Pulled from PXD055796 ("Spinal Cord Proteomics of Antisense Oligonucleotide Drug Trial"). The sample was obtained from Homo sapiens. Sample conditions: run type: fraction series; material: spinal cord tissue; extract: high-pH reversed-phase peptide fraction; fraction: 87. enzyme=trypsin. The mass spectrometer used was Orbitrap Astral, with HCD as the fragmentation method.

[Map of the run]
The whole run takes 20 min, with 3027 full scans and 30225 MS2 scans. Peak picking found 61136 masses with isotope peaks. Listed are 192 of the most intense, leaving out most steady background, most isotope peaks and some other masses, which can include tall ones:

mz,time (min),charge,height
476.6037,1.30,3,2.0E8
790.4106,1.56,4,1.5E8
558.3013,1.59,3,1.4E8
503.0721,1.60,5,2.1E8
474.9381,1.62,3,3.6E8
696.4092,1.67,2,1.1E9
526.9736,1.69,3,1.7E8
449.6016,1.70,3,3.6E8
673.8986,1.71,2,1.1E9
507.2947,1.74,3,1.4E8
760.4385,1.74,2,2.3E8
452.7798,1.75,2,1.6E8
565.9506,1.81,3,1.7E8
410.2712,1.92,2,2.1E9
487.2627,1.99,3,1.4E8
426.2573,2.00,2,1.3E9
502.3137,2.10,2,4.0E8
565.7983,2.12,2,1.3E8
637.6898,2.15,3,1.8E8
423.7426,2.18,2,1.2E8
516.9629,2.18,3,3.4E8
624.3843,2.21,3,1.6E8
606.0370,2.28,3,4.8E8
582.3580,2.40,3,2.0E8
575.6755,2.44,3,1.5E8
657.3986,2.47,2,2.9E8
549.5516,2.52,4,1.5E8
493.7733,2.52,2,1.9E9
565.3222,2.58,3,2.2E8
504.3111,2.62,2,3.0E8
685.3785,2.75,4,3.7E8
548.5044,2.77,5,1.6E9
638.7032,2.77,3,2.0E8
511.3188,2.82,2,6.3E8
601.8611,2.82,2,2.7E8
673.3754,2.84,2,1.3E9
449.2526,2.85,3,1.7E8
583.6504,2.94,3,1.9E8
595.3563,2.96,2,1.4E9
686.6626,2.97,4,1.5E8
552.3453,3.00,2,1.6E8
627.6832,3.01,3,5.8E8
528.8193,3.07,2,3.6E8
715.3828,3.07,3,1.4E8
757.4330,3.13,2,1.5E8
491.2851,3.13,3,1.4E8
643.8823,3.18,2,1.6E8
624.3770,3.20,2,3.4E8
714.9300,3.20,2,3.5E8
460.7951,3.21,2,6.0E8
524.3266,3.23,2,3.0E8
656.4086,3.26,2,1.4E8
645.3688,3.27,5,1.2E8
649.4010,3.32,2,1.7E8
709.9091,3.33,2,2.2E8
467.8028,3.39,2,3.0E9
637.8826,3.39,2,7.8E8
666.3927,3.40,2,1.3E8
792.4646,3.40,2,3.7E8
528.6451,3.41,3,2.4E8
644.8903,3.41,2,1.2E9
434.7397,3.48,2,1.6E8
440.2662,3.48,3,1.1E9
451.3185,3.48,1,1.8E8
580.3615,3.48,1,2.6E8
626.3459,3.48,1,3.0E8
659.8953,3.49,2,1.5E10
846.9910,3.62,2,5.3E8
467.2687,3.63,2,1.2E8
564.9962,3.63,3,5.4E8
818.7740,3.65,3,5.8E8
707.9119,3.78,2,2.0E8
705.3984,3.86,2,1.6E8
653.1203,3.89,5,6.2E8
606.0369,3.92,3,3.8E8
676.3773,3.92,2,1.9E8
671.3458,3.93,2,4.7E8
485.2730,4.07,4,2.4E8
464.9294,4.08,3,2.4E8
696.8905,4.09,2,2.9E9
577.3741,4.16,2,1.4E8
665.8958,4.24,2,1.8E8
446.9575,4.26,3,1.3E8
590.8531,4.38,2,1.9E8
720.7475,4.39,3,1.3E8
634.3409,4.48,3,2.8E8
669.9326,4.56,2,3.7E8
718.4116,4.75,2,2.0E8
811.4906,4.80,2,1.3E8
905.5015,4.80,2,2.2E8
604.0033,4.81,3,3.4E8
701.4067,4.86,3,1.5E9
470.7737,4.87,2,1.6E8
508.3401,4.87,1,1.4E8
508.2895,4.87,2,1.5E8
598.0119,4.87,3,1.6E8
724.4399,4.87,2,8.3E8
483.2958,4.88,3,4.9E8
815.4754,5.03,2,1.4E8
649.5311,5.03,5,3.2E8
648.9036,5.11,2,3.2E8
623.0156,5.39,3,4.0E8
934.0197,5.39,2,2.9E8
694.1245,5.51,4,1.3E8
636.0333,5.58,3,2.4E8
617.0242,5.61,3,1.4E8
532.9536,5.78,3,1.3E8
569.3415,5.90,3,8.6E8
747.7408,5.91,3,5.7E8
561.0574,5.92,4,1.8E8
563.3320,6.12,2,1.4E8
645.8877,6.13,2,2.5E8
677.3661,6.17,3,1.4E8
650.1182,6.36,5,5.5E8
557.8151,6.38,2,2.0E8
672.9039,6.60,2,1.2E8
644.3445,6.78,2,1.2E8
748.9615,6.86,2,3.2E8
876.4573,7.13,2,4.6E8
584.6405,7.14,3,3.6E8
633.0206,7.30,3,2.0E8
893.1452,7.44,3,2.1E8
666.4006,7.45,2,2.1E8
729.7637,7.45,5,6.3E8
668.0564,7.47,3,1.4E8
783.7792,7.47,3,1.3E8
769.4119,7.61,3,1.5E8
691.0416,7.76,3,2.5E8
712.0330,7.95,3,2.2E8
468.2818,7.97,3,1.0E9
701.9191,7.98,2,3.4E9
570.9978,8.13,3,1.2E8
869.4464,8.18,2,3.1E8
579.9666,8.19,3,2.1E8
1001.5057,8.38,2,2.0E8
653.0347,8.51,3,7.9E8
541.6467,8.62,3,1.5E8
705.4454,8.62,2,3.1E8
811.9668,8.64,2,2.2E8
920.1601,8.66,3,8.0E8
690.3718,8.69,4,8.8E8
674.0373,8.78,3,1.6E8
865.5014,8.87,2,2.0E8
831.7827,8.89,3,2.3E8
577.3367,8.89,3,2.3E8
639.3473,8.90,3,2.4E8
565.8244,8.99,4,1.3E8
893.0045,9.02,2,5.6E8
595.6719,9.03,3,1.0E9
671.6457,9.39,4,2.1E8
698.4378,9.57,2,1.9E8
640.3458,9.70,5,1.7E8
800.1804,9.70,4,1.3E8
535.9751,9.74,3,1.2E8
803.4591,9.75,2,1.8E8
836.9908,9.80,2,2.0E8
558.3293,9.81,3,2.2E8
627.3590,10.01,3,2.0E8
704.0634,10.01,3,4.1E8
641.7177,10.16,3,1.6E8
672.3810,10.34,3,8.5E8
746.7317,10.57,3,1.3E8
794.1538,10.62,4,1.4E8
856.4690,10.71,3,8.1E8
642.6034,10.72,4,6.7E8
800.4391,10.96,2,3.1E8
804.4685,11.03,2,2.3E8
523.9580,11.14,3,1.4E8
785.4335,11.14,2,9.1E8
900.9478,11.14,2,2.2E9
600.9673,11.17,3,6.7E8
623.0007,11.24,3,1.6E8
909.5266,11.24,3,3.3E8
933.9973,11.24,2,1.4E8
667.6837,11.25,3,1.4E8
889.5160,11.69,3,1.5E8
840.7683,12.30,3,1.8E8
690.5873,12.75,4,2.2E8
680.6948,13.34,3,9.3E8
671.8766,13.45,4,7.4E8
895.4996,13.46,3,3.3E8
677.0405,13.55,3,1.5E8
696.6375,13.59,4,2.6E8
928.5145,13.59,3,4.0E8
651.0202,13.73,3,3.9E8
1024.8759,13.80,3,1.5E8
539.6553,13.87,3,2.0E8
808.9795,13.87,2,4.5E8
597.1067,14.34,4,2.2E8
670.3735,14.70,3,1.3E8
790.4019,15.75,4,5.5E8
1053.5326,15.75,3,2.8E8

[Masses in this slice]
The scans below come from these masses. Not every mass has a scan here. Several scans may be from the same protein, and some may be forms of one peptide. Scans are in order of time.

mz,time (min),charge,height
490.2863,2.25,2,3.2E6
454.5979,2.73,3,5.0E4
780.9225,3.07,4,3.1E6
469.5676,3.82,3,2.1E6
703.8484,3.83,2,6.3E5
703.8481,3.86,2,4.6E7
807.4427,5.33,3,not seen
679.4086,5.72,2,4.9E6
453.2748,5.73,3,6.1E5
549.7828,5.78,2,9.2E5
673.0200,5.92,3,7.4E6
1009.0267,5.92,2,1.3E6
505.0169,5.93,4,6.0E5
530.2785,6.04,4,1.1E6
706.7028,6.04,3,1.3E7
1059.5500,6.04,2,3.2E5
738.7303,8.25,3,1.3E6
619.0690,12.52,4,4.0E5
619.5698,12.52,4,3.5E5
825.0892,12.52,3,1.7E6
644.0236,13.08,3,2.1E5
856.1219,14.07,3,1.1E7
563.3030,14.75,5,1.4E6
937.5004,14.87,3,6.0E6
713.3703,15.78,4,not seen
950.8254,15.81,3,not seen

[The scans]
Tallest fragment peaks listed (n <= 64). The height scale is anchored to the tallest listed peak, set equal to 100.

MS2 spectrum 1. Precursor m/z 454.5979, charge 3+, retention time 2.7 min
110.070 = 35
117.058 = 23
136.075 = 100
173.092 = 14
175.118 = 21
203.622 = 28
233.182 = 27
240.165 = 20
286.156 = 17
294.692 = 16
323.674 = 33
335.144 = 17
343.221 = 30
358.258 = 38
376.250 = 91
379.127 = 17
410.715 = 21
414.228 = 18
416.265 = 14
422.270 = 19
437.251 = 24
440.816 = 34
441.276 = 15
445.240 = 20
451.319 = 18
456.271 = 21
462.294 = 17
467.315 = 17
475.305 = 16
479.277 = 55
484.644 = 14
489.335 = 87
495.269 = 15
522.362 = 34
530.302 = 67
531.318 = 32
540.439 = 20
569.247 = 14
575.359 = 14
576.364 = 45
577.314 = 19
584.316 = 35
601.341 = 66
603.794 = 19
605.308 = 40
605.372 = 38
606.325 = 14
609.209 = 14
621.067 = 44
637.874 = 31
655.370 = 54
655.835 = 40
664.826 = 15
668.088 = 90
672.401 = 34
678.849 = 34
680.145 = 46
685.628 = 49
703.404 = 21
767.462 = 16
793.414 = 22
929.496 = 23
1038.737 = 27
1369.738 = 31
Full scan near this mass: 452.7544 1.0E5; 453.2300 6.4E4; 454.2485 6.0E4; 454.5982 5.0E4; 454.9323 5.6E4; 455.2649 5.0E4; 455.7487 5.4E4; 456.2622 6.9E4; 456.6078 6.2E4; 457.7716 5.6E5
Best candidate: [TMTpro]-ALSNAANLQR
Match probability: 0.99
Also possible: none in contention
Peak annotations:
  175.118 y1
  376.250 b1
  489.335 b2
  530.302 y4
  576.364 b3
  584.316 y5-NH3
  601.341 y5
  672.401 b4-H2O
  929.496 b7-NH3

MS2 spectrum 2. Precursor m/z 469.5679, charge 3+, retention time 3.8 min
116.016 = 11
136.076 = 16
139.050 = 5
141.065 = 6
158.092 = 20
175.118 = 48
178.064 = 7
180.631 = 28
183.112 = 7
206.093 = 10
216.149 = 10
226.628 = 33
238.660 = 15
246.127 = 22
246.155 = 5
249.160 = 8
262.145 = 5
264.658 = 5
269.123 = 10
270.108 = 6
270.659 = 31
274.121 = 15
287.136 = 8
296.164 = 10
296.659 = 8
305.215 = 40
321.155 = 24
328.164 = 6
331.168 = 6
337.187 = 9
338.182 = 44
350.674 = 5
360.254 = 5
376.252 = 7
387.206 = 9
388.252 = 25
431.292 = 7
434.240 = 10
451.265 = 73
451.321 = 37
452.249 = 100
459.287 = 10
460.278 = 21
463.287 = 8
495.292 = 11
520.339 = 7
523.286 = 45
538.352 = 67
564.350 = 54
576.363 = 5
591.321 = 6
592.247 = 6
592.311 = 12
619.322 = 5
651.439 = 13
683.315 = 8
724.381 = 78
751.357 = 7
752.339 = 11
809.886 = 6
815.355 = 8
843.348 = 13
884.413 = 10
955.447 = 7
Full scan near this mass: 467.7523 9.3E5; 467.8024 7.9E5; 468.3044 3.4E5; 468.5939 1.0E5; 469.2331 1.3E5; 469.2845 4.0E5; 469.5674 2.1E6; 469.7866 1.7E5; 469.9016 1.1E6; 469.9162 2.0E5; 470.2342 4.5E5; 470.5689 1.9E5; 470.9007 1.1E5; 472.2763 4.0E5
Best candidate: [TMTpro]-M[Oxidation]AC[Carbamidomethyl]C[Carbamidomethyl]LLYR
Match probability: 0.99
Also possible: none in contention
Peak annotations:
  136.076 Y immonium
  158.092 y1-NH3
  175.118 y1
  246.127 int C[Carbamidomethyl]L-CO
  274.121 int C[Carbamidomethyl]L
  305.215 cleaved tag
  321.155 y2-NH3
  338.182 y2
  387.206 int C[Carbamidomethyl]LL
  434.240 y3-NH3
  451.265 y3
  452.249 b1
  459.287 b2-CH4SO
  495.292 a2
  523.286 b2
  564.350 y4
  619.322 b3-CH4SO
  683.315 b3
  724.381 y5
  815.355 a4
  843.348 b4
  884.413 y6
  955.447 y7

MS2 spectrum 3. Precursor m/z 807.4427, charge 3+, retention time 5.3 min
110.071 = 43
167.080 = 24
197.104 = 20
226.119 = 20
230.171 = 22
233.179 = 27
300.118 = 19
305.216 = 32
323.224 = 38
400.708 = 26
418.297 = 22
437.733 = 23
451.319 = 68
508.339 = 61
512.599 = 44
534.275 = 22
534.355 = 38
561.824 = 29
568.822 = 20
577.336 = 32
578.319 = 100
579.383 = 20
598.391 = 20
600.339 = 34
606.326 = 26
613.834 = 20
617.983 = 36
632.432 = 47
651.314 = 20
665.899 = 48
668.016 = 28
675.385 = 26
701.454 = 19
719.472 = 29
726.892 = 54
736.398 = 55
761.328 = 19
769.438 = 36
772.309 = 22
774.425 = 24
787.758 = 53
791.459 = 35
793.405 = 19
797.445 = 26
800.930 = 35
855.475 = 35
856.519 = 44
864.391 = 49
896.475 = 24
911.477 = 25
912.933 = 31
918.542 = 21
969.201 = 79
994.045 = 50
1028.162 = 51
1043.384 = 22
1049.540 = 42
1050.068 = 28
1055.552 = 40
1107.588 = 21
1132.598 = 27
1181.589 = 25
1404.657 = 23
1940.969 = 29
Best candidate: [TMTpro]-LTLSHPSDAPQIQEM[Oxidation]K[TMTpro] isolated at M+1
Match probability: 0.95
Also possible: none in contention
Peak annotations:
  110.071 H immonium
  300.118 int PSD
  305.216 cleaved tag
  418.297 b1
  451.319 y1
  534.355 y2-CH4SO
  578.319 b8++
  613.834 b9++
  632.432 b3
  701.454 b4-H2O
  719.472 b4
  774.425 b12-NH3++
  791.459 y4-CH4SO
  856.519 b5
  911.477 b14++

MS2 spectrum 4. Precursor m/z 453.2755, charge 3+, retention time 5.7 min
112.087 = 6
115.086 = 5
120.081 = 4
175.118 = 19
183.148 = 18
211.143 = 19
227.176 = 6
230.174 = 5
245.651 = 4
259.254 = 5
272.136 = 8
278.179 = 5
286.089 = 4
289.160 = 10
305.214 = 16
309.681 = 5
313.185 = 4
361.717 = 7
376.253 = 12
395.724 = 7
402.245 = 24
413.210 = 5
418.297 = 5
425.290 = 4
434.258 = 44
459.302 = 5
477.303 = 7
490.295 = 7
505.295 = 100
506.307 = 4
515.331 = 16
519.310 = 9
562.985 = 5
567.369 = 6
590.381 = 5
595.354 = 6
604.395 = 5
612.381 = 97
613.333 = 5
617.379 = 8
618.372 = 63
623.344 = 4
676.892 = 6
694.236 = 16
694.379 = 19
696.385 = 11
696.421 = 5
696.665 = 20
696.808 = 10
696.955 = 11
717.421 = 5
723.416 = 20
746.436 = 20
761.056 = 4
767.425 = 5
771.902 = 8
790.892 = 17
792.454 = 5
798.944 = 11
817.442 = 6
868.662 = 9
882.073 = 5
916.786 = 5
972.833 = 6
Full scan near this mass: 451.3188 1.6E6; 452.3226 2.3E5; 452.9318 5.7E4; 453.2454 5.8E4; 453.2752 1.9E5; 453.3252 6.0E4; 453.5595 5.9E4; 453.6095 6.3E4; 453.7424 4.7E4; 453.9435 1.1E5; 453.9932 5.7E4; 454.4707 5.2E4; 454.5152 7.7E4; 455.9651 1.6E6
Best candidate: [TMTpro]-EALQPLINR
Match probability: 0.99
Also possible: none in contention
Peak annotations:
  112.087 R-NH3 immonium
  175.118 y1
  183.148 int PL-CO
  211.143 int PL
  227.176 int LI
  272.136 y2-NH3
  289.160 y2
  305.214 cleaved tag
  313.185 int ALQ
  402.245 y3
  434.258 b1
  477.303 a2
  505.295 b2
  515.331 y4
  590.381 a3
  595.354 y5-NH3
  612.381 y5
  618.372 b3
  723.416 y6-NH3
  746.436 b4

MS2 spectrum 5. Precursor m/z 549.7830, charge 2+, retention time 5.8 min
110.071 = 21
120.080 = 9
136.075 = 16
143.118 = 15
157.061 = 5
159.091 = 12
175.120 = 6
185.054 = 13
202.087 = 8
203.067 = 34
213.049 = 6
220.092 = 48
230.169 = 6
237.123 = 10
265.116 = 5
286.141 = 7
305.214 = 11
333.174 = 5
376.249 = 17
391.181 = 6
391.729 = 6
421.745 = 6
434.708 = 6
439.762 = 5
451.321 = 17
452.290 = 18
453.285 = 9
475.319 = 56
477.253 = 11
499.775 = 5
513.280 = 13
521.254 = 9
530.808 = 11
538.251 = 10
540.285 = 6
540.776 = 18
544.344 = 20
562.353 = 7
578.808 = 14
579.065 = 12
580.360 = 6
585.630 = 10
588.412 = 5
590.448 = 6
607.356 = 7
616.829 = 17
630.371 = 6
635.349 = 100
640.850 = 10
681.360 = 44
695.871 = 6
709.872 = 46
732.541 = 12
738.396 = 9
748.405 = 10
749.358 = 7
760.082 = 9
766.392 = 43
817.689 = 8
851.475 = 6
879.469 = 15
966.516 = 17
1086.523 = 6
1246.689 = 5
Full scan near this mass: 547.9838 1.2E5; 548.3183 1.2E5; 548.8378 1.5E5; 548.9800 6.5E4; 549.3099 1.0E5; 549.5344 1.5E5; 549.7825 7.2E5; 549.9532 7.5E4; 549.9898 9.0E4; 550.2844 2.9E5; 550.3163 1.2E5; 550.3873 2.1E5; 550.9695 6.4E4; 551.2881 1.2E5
Best candidate: [TMTpro]-AVC[Carbamidomethyl]MLSN
Match probability: 0.98
Also possible: none in contention
Peak annotations:
  203.067 y2-NH3
  220.092 y2
  305.214 cleaved tag
  333.174 y3
  376.249 b1
  475.319 b2
  540.776 parent-H2O++
  607.356 a3
  635.349 b3
  738.396 a4
  766.392 b4
  851.475 a5
  879.469 b5
  966.516 b6

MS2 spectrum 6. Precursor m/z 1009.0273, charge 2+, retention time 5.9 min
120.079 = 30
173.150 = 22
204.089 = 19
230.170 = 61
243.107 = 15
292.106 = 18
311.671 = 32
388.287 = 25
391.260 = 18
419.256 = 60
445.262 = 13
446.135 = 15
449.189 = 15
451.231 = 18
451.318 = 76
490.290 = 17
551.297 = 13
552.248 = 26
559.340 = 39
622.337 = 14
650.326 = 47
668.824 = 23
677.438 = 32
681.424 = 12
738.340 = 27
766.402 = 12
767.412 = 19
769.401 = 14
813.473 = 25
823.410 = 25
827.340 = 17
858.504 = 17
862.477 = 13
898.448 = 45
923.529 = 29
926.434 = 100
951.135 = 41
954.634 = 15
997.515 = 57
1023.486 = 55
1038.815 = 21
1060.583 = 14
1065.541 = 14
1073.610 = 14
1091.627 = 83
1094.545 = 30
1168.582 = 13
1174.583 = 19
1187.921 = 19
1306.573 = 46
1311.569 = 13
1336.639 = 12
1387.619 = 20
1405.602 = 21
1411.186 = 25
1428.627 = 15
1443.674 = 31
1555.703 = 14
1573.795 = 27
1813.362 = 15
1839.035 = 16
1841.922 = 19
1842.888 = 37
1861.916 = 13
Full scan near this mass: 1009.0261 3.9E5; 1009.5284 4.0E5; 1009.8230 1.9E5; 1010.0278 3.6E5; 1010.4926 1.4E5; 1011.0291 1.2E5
Best candidate: [TMTpro]-NAC[Carbamidomethyl]FEPANQMVK[TMTpro]
Match probability: 0.99
Also possible: none in contention
Peak annotations:
  120.079 F immonium
  391.260 a1
  419.256 b1
  451.318 y1
  490.290 b2
  622.337 a3
  650.326 b3
  681.424 y3
  923.529 y5
  926.434 b5
  1023.486 b6
  1091.627 y7
  1094.545 b7
  1336.639 b9

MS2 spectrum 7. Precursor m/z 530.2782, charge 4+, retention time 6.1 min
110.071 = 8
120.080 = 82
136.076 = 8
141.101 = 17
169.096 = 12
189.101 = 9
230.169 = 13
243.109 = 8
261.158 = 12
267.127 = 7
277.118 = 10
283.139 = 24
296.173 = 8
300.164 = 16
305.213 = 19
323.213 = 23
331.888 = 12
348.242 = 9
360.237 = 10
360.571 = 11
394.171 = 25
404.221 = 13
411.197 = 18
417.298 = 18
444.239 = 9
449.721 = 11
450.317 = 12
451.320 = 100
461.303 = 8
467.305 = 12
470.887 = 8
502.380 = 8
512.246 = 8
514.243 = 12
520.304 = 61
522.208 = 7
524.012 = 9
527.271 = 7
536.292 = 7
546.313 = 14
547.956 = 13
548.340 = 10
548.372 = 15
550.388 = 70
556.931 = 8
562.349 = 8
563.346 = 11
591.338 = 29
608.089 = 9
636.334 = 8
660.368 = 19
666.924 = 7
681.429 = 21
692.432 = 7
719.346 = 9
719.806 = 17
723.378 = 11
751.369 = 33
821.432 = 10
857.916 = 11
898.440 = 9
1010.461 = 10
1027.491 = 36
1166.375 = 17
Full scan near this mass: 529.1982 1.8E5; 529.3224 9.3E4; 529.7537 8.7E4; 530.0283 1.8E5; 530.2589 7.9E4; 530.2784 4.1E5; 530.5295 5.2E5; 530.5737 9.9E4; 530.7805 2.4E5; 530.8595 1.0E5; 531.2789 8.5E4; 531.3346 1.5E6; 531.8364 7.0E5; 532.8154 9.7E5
Relative to scan 6, the neutral mass is about 101.04 Da heavier. The peaks in common include scan 6's y1 and y3. Moved by the same mass: that scan's b1 to 520.304 (b2 here), b2 to 591.338 (b3 here), b3 to 751.369 (b4 here), b5 to 1027.491 (b6 here).
Best candidate: [TMTpro]-TNAC[Carbamidomethyl]FEPANQMVK[TMTpro]
Match probability: 0.99
Also possible: none in contention
Peak annotations:
  120.080 F immonium
  141.101 int PA-CO
  169.096 int PA
  243.109 int NQ
  277.118 int FE
  283.139 int PAN
  305.213 cleaved tag
  411.197 int PANQ
  451.320 y1
  520.304 b2
  546.313 y7++
  550.388 y2
  563.346 a3
  591.338 b3
  681.429 y3
  723.378 a4
  751.369 b4
  898.440 b5
  1010.461 b6-NH3
  1027.491 b6

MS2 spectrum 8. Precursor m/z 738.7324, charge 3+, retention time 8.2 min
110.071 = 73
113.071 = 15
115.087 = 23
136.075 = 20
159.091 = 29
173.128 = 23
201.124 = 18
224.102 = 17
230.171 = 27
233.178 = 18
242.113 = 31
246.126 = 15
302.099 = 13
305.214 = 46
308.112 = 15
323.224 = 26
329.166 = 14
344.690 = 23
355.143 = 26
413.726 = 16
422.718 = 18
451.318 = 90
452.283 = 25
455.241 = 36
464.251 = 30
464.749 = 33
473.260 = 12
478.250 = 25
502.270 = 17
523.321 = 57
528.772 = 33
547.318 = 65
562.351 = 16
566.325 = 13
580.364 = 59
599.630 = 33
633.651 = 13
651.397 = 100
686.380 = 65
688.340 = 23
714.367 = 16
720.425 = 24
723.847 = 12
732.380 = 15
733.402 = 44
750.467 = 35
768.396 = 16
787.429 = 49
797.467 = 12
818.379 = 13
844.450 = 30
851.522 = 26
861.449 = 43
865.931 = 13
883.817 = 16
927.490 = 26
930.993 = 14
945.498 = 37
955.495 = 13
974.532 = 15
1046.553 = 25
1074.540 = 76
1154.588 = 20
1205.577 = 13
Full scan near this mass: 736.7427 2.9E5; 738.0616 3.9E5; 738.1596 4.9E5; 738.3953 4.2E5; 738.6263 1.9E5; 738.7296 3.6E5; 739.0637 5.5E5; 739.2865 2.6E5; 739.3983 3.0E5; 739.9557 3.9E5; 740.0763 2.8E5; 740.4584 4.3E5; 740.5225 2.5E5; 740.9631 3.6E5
Best candidate: [TMTpro]-FAYTGTEMRTVAEK[TMTpro] isolated at M+2
Match probability: 0.90
Also possible: none in contention
Peak annotations:
  136.075 Y immonium
  305.214 cleaved tag
  451.318 y1
  452.283 b1
  523.321 b2
  562.351 y2-H2O
  580.364 y2
  651.397 y3
  686.380 b3
  750.467 y4
  787.429 b4
  844.450 b5
  851.522 y5
  927.490 b6-H2O
  945.498 b6
  1074.540 b7
  1205.577 b8

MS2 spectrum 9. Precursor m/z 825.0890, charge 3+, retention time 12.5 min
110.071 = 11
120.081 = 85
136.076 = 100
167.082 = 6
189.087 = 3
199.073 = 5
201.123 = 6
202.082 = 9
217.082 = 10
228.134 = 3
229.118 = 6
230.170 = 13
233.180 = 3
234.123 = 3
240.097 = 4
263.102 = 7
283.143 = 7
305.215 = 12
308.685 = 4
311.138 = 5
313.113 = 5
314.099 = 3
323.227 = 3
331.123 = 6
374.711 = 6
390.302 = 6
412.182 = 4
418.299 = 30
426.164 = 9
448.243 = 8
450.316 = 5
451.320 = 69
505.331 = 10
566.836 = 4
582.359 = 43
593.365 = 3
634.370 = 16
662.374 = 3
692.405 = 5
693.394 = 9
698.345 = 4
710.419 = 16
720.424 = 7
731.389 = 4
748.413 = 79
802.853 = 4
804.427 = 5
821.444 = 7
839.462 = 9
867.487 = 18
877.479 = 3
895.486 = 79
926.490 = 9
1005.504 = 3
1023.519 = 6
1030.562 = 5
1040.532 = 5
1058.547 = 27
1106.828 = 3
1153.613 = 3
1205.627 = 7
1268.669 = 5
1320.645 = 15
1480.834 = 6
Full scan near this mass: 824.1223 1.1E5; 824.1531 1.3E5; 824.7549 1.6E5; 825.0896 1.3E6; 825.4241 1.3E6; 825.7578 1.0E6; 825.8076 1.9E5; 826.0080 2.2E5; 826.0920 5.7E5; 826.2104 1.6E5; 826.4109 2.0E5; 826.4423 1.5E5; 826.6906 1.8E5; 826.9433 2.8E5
Best candidate: [TMTpro]-ISENFYFDLNSEQMK[TMTpro]
Match probability: 0.99
Also possible: none in contention
Peak annotations:
  120.081 F immonium
  136.076 Y immonium
  189.087 int SE-CO
  199.073 int SE-H2O
  201.123 int DL-CO
  202.082 int NS
  217.082 int SE
  228.134 int LN
  229.118 int DL
  263.102 int FD
  283.143 int FY-CO
  305.215 cleaved tag
  311.138 int FY
  313.113 int SEN-H2O
  331.123 int SEN
  390.302 a1
  418.299 b1
  426.164 int YFD
  451.320 y1
  505.331 b2
  582.359 y2
  634.370 b3
  692.405 y3-H2O
  693.394 y3-NH3
  710.419 y3
  720.424 a4
  731.389 b4-NH3
  748.413 b4
  821.444 y4-H2O
  839.462 y4
  867.487 a5
  877.479 b5-H2O
  895.486 b5
  926.490 y5
  1023.519 y6-NH3
  1040.532 y6
  1058.547 b6
  1153.613 y7
  1205.627 b7
  1320.645 b8

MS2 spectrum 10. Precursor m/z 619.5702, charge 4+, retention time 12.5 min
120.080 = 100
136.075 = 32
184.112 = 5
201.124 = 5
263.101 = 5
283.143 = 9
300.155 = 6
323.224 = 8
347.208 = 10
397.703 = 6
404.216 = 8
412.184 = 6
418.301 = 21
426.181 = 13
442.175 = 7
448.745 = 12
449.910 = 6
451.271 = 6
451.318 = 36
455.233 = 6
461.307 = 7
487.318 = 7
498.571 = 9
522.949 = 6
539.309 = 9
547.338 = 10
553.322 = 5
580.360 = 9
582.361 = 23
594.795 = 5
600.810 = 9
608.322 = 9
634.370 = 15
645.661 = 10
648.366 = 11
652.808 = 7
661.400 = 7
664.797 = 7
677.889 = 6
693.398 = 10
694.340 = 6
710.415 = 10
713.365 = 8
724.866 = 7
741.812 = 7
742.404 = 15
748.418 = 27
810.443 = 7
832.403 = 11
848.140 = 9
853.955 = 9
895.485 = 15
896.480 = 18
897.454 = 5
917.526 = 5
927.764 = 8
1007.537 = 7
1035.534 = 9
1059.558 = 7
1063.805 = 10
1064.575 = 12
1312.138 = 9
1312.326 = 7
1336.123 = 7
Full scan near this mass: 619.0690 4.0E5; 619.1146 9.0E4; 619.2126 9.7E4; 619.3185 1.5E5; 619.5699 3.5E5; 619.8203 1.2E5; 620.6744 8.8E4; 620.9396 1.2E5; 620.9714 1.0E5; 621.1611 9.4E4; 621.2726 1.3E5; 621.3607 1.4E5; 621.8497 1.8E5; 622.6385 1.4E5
Best candidate: [TMTpro]-ISENFYFDLNSEQMK[TMTpro] isolated at M+2
Match probability: 0.99
Also possible: none in contention
Peak annotations:
  120.080 F immonium
  136.075 Y immonium
  263.101 int FD
  418.301 b1
  451.318 y1
  455.233 y5-NH3++
  487.318 b2-H2O
  582.361 y2
  634.370 b3
  693.398 y3-NH3
  710.415 y3
  748.418 b4
  895.485 b5

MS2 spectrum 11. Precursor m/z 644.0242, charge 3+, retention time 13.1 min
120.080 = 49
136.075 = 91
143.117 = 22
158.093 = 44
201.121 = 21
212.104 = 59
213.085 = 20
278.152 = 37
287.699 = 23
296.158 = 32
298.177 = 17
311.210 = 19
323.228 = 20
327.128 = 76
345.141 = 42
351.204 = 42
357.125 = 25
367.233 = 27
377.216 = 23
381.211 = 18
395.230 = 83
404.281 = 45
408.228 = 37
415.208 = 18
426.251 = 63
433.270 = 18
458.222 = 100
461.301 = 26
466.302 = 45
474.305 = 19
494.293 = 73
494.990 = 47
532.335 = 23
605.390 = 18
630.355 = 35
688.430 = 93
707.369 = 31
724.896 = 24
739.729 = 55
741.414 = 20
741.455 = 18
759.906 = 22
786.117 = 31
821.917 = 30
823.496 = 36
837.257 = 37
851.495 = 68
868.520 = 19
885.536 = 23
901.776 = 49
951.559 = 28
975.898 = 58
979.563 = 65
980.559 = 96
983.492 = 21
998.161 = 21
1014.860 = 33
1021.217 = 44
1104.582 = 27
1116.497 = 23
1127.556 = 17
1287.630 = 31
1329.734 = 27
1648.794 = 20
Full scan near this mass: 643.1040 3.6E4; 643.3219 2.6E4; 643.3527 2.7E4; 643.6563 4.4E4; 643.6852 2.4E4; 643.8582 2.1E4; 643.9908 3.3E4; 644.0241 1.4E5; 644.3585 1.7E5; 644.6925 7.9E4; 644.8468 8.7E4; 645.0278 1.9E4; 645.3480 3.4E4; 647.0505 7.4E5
Best candidate: [TMTpro]-VGINYQPPTVVPGGDL
Match probability: 0.90
Also possible: none in contention
Peak annotations:
  136.075 Y immonium
  212.104 int PGG
  296.158 int PPT
  298.177 int PTV
  327.128 int PGGD
  395.230 int PPTV
  404.281 b1
  458.222 y5
  461.301 b2
  494.293 int PPTVV
  688.430 b4
  823.496 a5
  851.495 b5
  951.559 a6
  979.563 b6

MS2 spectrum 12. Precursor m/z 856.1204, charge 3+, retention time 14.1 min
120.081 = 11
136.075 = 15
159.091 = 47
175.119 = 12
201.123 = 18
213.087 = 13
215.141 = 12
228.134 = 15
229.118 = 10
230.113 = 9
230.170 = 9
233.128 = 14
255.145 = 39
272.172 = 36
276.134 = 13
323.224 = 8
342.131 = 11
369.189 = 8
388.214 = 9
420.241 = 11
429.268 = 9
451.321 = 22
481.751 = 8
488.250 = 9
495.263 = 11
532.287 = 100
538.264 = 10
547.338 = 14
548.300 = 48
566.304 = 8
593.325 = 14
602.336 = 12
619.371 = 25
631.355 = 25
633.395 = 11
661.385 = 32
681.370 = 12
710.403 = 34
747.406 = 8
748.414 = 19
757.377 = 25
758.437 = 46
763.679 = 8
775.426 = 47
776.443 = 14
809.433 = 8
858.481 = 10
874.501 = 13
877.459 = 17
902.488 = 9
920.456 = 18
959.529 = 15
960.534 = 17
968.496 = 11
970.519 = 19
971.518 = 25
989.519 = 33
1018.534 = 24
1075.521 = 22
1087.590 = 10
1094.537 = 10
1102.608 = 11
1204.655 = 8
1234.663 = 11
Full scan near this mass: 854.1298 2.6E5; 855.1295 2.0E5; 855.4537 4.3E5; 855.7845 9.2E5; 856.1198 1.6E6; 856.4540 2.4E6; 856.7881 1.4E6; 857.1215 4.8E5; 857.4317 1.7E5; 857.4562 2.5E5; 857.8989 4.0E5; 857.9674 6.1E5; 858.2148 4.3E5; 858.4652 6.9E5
Best candidate: [TMTpro]-DGALNVDLTEFQTNLVPYPR
Match probability: 0.99
Also possible: none in contention
Peak annotations:
  120.081 F immonium
  136.075 Y immonium
  175.119 y1
  201.123 int DL-CO
  215.141 int LT
  228.134 int LN
  229.118 int DL
  230.113 int QT
  255.145 y2-NH3
  272.172 y2
  276.134 int FQ
  420.241 b1
  532.287 y4
  548.300 b3
  631.355 y5
  661.385 b4
  775.426 b5
  858.481 y7
  874.501 b6
  959.529 y8
  960.534 y8 iso1
  971.518 b7-H2O
  989.519 b7
  1087.590 y9
  1102.608 b8
  1234.663 y10

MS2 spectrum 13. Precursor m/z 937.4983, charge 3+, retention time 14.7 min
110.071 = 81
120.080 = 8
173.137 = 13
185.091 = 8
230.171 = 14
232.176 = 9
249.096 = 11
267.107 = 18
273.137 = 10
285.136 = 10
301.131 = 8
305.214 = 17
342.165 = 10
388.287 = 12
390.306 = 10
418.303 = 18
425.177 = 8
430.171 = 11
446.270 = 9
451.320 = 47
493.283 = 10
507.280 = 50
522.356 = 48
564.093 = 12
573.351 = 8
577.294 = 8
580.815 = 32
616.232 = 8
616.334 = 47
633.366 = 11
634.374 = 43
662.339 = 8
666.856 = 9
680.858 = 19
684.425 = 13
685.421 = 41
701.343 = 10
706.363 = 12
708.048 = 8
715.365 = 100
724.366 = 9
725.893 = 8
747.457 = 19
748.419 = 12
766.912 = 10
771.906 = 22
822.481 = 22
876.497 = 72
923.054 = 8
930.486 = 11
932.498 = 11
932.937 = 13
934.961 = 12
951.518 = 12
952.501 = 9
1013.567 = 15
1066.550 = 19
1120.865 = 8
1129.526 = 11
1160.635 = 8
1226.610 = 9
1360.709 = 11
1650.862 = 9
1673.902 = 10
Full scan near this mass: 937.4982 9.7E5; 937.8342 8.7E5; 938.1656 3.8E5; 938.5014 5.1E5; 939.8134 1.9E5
Best candidate: [TMTpro]-ITDLEHFAESLIADEHYAK[TMTpro]
Match probability: 0.99
Also possible: none in contention
Peak annotations:
  110.071 H immonium
  120.080 F immonium
  249.096 int EH-H2O
  267.107 int EH
  273.137 int HY-CO
  285.136 int HF
  301.131 int HY
  305.214 cleaved tag
  390.306 a1
  418.303 b1
  430.171 int EHY
  451.320 y1
  507.280 b6++
  522.356 y2
  580.815 b7++
  616.334 b8++
  634.374 b3
  680.858 b9++
  685.421 y3
  715.365 b10-H2O++
  724.366 b10++
  725.893 y10++
  747.457 b4
  771.906 b11-H2O++
  822.481 y4
  876.497 b5
  930.486 b14++
  951.518 y5
  1013.567 b6
  1066.550 y6
  1160.635 b7
  1360.709 b9
  1650.862 y12
  1673.902 b12

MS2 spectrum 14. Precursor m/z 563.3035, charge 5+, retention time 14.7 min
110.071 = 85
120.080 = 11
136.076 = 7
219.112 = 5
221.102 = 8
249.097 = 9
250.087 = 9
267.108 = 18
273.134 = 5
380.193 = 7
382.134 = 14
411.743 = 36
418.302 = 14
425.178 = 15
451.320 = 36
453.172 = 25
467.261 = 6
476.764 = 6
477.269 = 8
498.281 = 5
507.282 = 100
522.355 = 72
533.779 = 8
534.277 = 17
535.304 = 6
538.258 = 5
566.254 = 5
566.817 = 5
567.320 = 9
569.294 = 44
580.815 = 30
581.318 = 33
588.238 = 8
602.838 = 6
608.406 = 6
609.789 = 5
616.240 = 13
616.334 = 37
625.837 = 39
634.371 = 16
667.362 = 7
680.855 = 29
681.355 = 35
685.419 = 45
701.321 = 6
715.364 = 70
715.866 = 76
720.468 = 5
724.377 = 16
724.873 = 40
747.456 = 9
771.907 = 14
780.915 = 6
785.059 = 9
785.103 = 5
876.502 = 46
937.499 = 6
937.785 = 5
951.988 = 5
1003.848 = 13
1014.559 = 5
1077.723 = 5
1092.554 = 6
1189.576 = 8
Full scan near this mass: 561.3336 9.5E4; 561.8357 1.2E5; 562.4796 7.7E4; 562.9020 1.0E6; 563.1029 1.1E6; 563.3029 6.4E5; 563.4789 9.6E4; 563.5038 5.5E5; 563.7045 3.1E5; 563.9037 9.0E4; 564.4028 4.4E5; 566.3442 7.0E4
Best candidate: [TMTpro]-ITDLEHFAESLIADEHYAK[TMTpro] isolated at M+2
Match probability: 0.99
Also possible: none in contention
Peak annotations:
  110.071 H immonium
  120.080 F immonium
  136.076 Y immonium
  219.112 int FA
  249.097 int EH-H2O
  267.108 int EH
  380.193 int LEH
  382.134 int DEH
  411.743 y4++
  418.302 b1
  451.320 y1
  453.172 int ADEH
  467.261 y5-H2O++
  498.281 b6-H2O++
  507.282 b6++
  522.355 y2
  533.779 y6++
  534.277 y6++ iso1
  569.294 y7++
  580.815 b7++
  581.318 b7++ iso1
  616.334 b8++
  625.837 y8++
  634.371 b3
  680.855 b9++
  681.355 b9++ iso1
  685.419 y3
  715.364 b10-H2O++
  715.866 b10-H2O++ iso1
  724.377 b10++
  724.873 b10++ iso1
  747.456 b4
  771.907 b11-H2O++
  780.915 b11++
  876.502 b5
  937.499 parent+++

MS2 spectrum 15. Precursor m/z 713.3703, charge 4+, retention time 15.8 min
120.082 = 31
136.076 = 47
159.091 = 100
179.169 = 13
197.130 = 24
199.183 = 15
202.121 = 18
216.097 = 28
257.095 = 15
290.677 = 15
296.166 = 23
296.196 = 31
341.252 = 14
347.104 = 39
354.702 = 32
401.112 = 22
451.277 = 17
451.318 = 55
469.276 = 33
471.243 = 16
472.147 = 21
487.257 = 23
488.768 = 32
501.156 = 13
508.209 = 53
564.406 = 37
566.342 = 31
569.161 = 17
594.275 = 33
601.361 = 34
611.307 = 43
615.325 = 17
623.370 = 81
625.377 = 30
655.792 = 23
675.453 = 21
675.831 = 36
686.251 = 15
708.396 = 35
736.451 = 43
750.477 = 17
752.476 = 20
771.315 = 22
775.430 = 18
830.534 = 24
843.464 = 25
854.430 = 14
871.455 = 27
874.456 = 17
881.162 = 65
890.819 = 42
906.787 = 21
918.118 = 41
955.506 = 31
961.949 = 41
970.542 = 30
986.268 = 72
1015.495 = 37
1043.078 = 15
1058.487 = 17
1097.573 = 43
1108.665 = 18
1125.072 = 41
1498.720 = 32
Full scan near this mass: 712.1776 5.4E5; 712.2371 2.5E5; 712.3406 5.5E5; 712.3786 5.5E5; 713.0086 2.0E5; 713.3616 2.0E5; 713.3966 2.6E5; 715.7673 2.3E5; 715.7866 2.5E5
Best candidate: [TMTpro]-FQQYVQEC[Carbamidomethyl]ADILEWIGDK[TMTpro]
Match probability: 0.90
Also possible: none in contention
Peak annotations:
  120.082 F immonium
  136.076 Y immonium
  159.091 W immonium
  347.104 int C[Carbamidomethyl]AD
  451.318 y1
  471.243 int DILE
  566.342 y2
  623.370 y3
  708.396 b3
  736.451 y4
  843.464 a4
  854.430 b4-NH3
  871.455 b4
  970.542 b5

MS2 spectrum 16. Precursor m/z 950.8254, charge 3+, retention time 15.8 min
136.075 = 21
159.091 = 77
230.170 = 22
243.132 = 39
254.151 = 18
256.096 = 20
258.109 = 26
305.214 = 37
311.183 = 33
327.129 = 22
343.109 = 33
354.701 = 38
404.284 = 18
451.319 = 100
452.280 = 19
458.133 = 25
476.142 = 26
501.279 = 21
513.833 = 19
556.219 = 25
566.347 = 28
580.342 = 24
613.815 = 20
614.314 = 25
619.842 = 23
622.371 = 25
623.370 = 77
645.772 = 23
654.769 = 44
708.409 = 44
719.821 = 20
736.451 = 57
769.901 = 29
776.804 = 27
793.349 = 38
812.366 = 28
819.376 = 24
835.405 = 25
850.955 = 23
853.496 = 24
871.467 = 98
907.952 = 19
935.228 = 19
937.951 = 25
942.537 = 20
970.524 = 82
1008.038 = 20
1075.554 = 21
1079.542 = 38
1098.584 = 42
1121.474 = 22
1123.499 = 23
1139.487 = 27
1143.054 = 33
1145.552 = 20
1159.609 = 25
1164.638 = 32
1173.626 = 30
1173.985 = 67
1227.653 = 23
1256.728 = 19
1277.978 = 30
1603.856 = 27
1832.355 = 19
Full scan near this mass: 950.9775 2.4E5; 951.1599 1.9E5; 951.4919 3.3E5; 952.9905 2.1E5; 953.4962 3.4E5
Same neutral mass as scan 15, at another charge and at about the same time. Shared peaks include scan 15's b3, b4, b5, y1, y2, y3 and y4.
Best candidate: [TMTpro]-FQQYVQEC[Carbamidomethyl]ADILEWIGDK[TMTpro]
Match probability: 0.99
Also possible: none in contention
Peak annotations:
  136.075 Y immonium
  159.091 W immonium
  305.214 cleaved tag
  451.319 y1
  452.280 b1
  476.142 int EC[Carbamidomethyl]AD
  566.347 y2
  580.342 b2
  623.370 y3
  708.409 b3
  736.451 y4
  871.467 b4
  942.537 a5
  970.524 b5
  1098.584 b6
  1164.638 y7
  1227.653 b7

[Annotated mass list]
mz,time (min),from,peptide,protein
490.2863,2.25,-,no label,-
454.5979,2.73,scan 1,[TMTpro]-ALSNAANLQR,SPTA1
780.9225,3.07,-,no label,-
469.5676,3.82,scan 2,[TMTpro]-M[Oxidation]AC[Carbamidomethyl]C[Carbamidomethyl]LLYR,TUBA1A (or a close relative)
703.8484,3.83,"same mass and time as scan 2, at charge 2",[TMTpro]-M[Oxidation]AC[Carbamidomethyl]C[Carbamidomethyl]LLYR,TUBA1A (or a close relative)
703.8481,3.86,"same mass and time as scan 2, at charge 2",[TMTpro]-M[Oxidation]AC[Carbamidomethyl]C[Carbamidomethyl]LLYR,TUBA1A (or a close relative)
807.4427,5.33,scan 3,[TMTpro]-LTLSHPSDAPQIQEM[Oxidation]K[TMTpro] isolated at M+1,SPTA1
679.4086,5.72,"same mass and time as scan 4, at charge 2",[TMTpro]-EALQPLINR,DOCK7
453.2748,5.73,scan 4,[TMTpro]-EALQPLINR,DOCK7
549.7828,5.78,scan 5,[TMTpro]-AVC[Carbamidomethyl]MLSN,TUBA1A (or a close relative)
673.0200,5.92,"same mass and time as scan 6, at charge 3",[TMTpro]-NAC[Carbamidomethyl]FEPANQMVK[TMTpro],TUBA1A (or a close relative)
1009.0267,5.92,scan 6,[TMTpro]-NAC[Carbamidomethyl]FEPANQMVK[TMTpro],TUBA1A (or a close relative)
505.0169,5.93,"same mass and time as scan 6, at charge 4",[TMTpro]-NAC[Carbamidomethyl]FEPANQMVK[TMTpro],TUBA1A (or a close relative)
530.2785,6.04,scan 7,[TMTpro]-TNAC[Carbamidomethyl]FEPANQMVK[TMTpro],TUBA1A (or a close relative)
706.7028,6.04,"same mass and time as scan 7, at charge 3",[TMTpro]-TNAC[Carbamidomethyl]FEPANQMVK[TMTpro],TUBA1A (or a close relative)
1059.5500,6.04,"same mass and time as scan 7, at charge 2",[TMTpro]-TNAC[Carbamidomethyl]FEPANQMVK[TMTpro],TUBA1A (or a close relative)
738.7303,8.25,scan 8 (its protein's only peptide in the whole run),[TMTpro]-FAYTGTEMRTVAEK[TMTpro] isolated at M+2,BRCC3 (rests on one peptide)
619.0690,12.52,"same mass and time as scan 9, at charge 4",[TMTpro]-ISENFYFDLNSEQMK[TMTpro],DOCK7
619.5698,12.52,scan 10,[TMTpro]-ISENFYFDLNSEQMK[TMTpro] isolated at M+2,DOCK7
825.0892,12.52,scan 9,[TMTpro]-ISENFYFDLNSEQMK[TMTpro],DOCK7
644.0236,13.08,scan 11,[TMTpro]-VGINYQPPTVVPGGDL,TUBA1A (or a close relative)
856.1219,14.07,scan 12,[TMTpro]-DGALNVDLTEFQTNLVPYPR,TUBA1A (or a close relative)
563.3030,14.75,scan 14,[TMTpro]-ITDLEHFAESLIADEHYAK[TMTpro] isolated at M+2,SPTA1
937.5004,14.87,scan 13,[TMTpro]-ITDLEHFAESLIADEHYAK[TMTpro],SPTA1
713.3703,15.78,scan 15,[TMTpro]-FQQYVQEC[Carbamidomethyl]ADILEWIGDK[TMTpro],SPTA1
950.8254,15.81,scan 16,[TMTpro]-FQQYVQEC[Carbamidomethyl]ADILEWIGDK[TMTpro],SPTA1

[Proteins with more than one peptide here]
- Scans 1, 3, 13, 14, 15 and 16: 4 peptides of Spectrin alpha chain, erythrocytic 1 (SPTA1, P02549). These scans cover residues 160-177, 259-268, 330-345 and 1450-1468 of its 2419 residues.
- Scans 2, 5, 6, 7, 11 and 12: 6 peptides of Tubulin alpha-1A chain (TUBA1A, Q71U36). These scans cover residues 245-264, 292-304, 313-320, 353-368 and 374-380 of its 451 residues. Each could also come from a close relative.
- Scans 4, 9 and 10: 2 peptides of Dedicator of cytokinesis protein 7 (DOCK7, Q96N67). These scans cover residues 296-310 and 2103-2111 of its 2140 residues.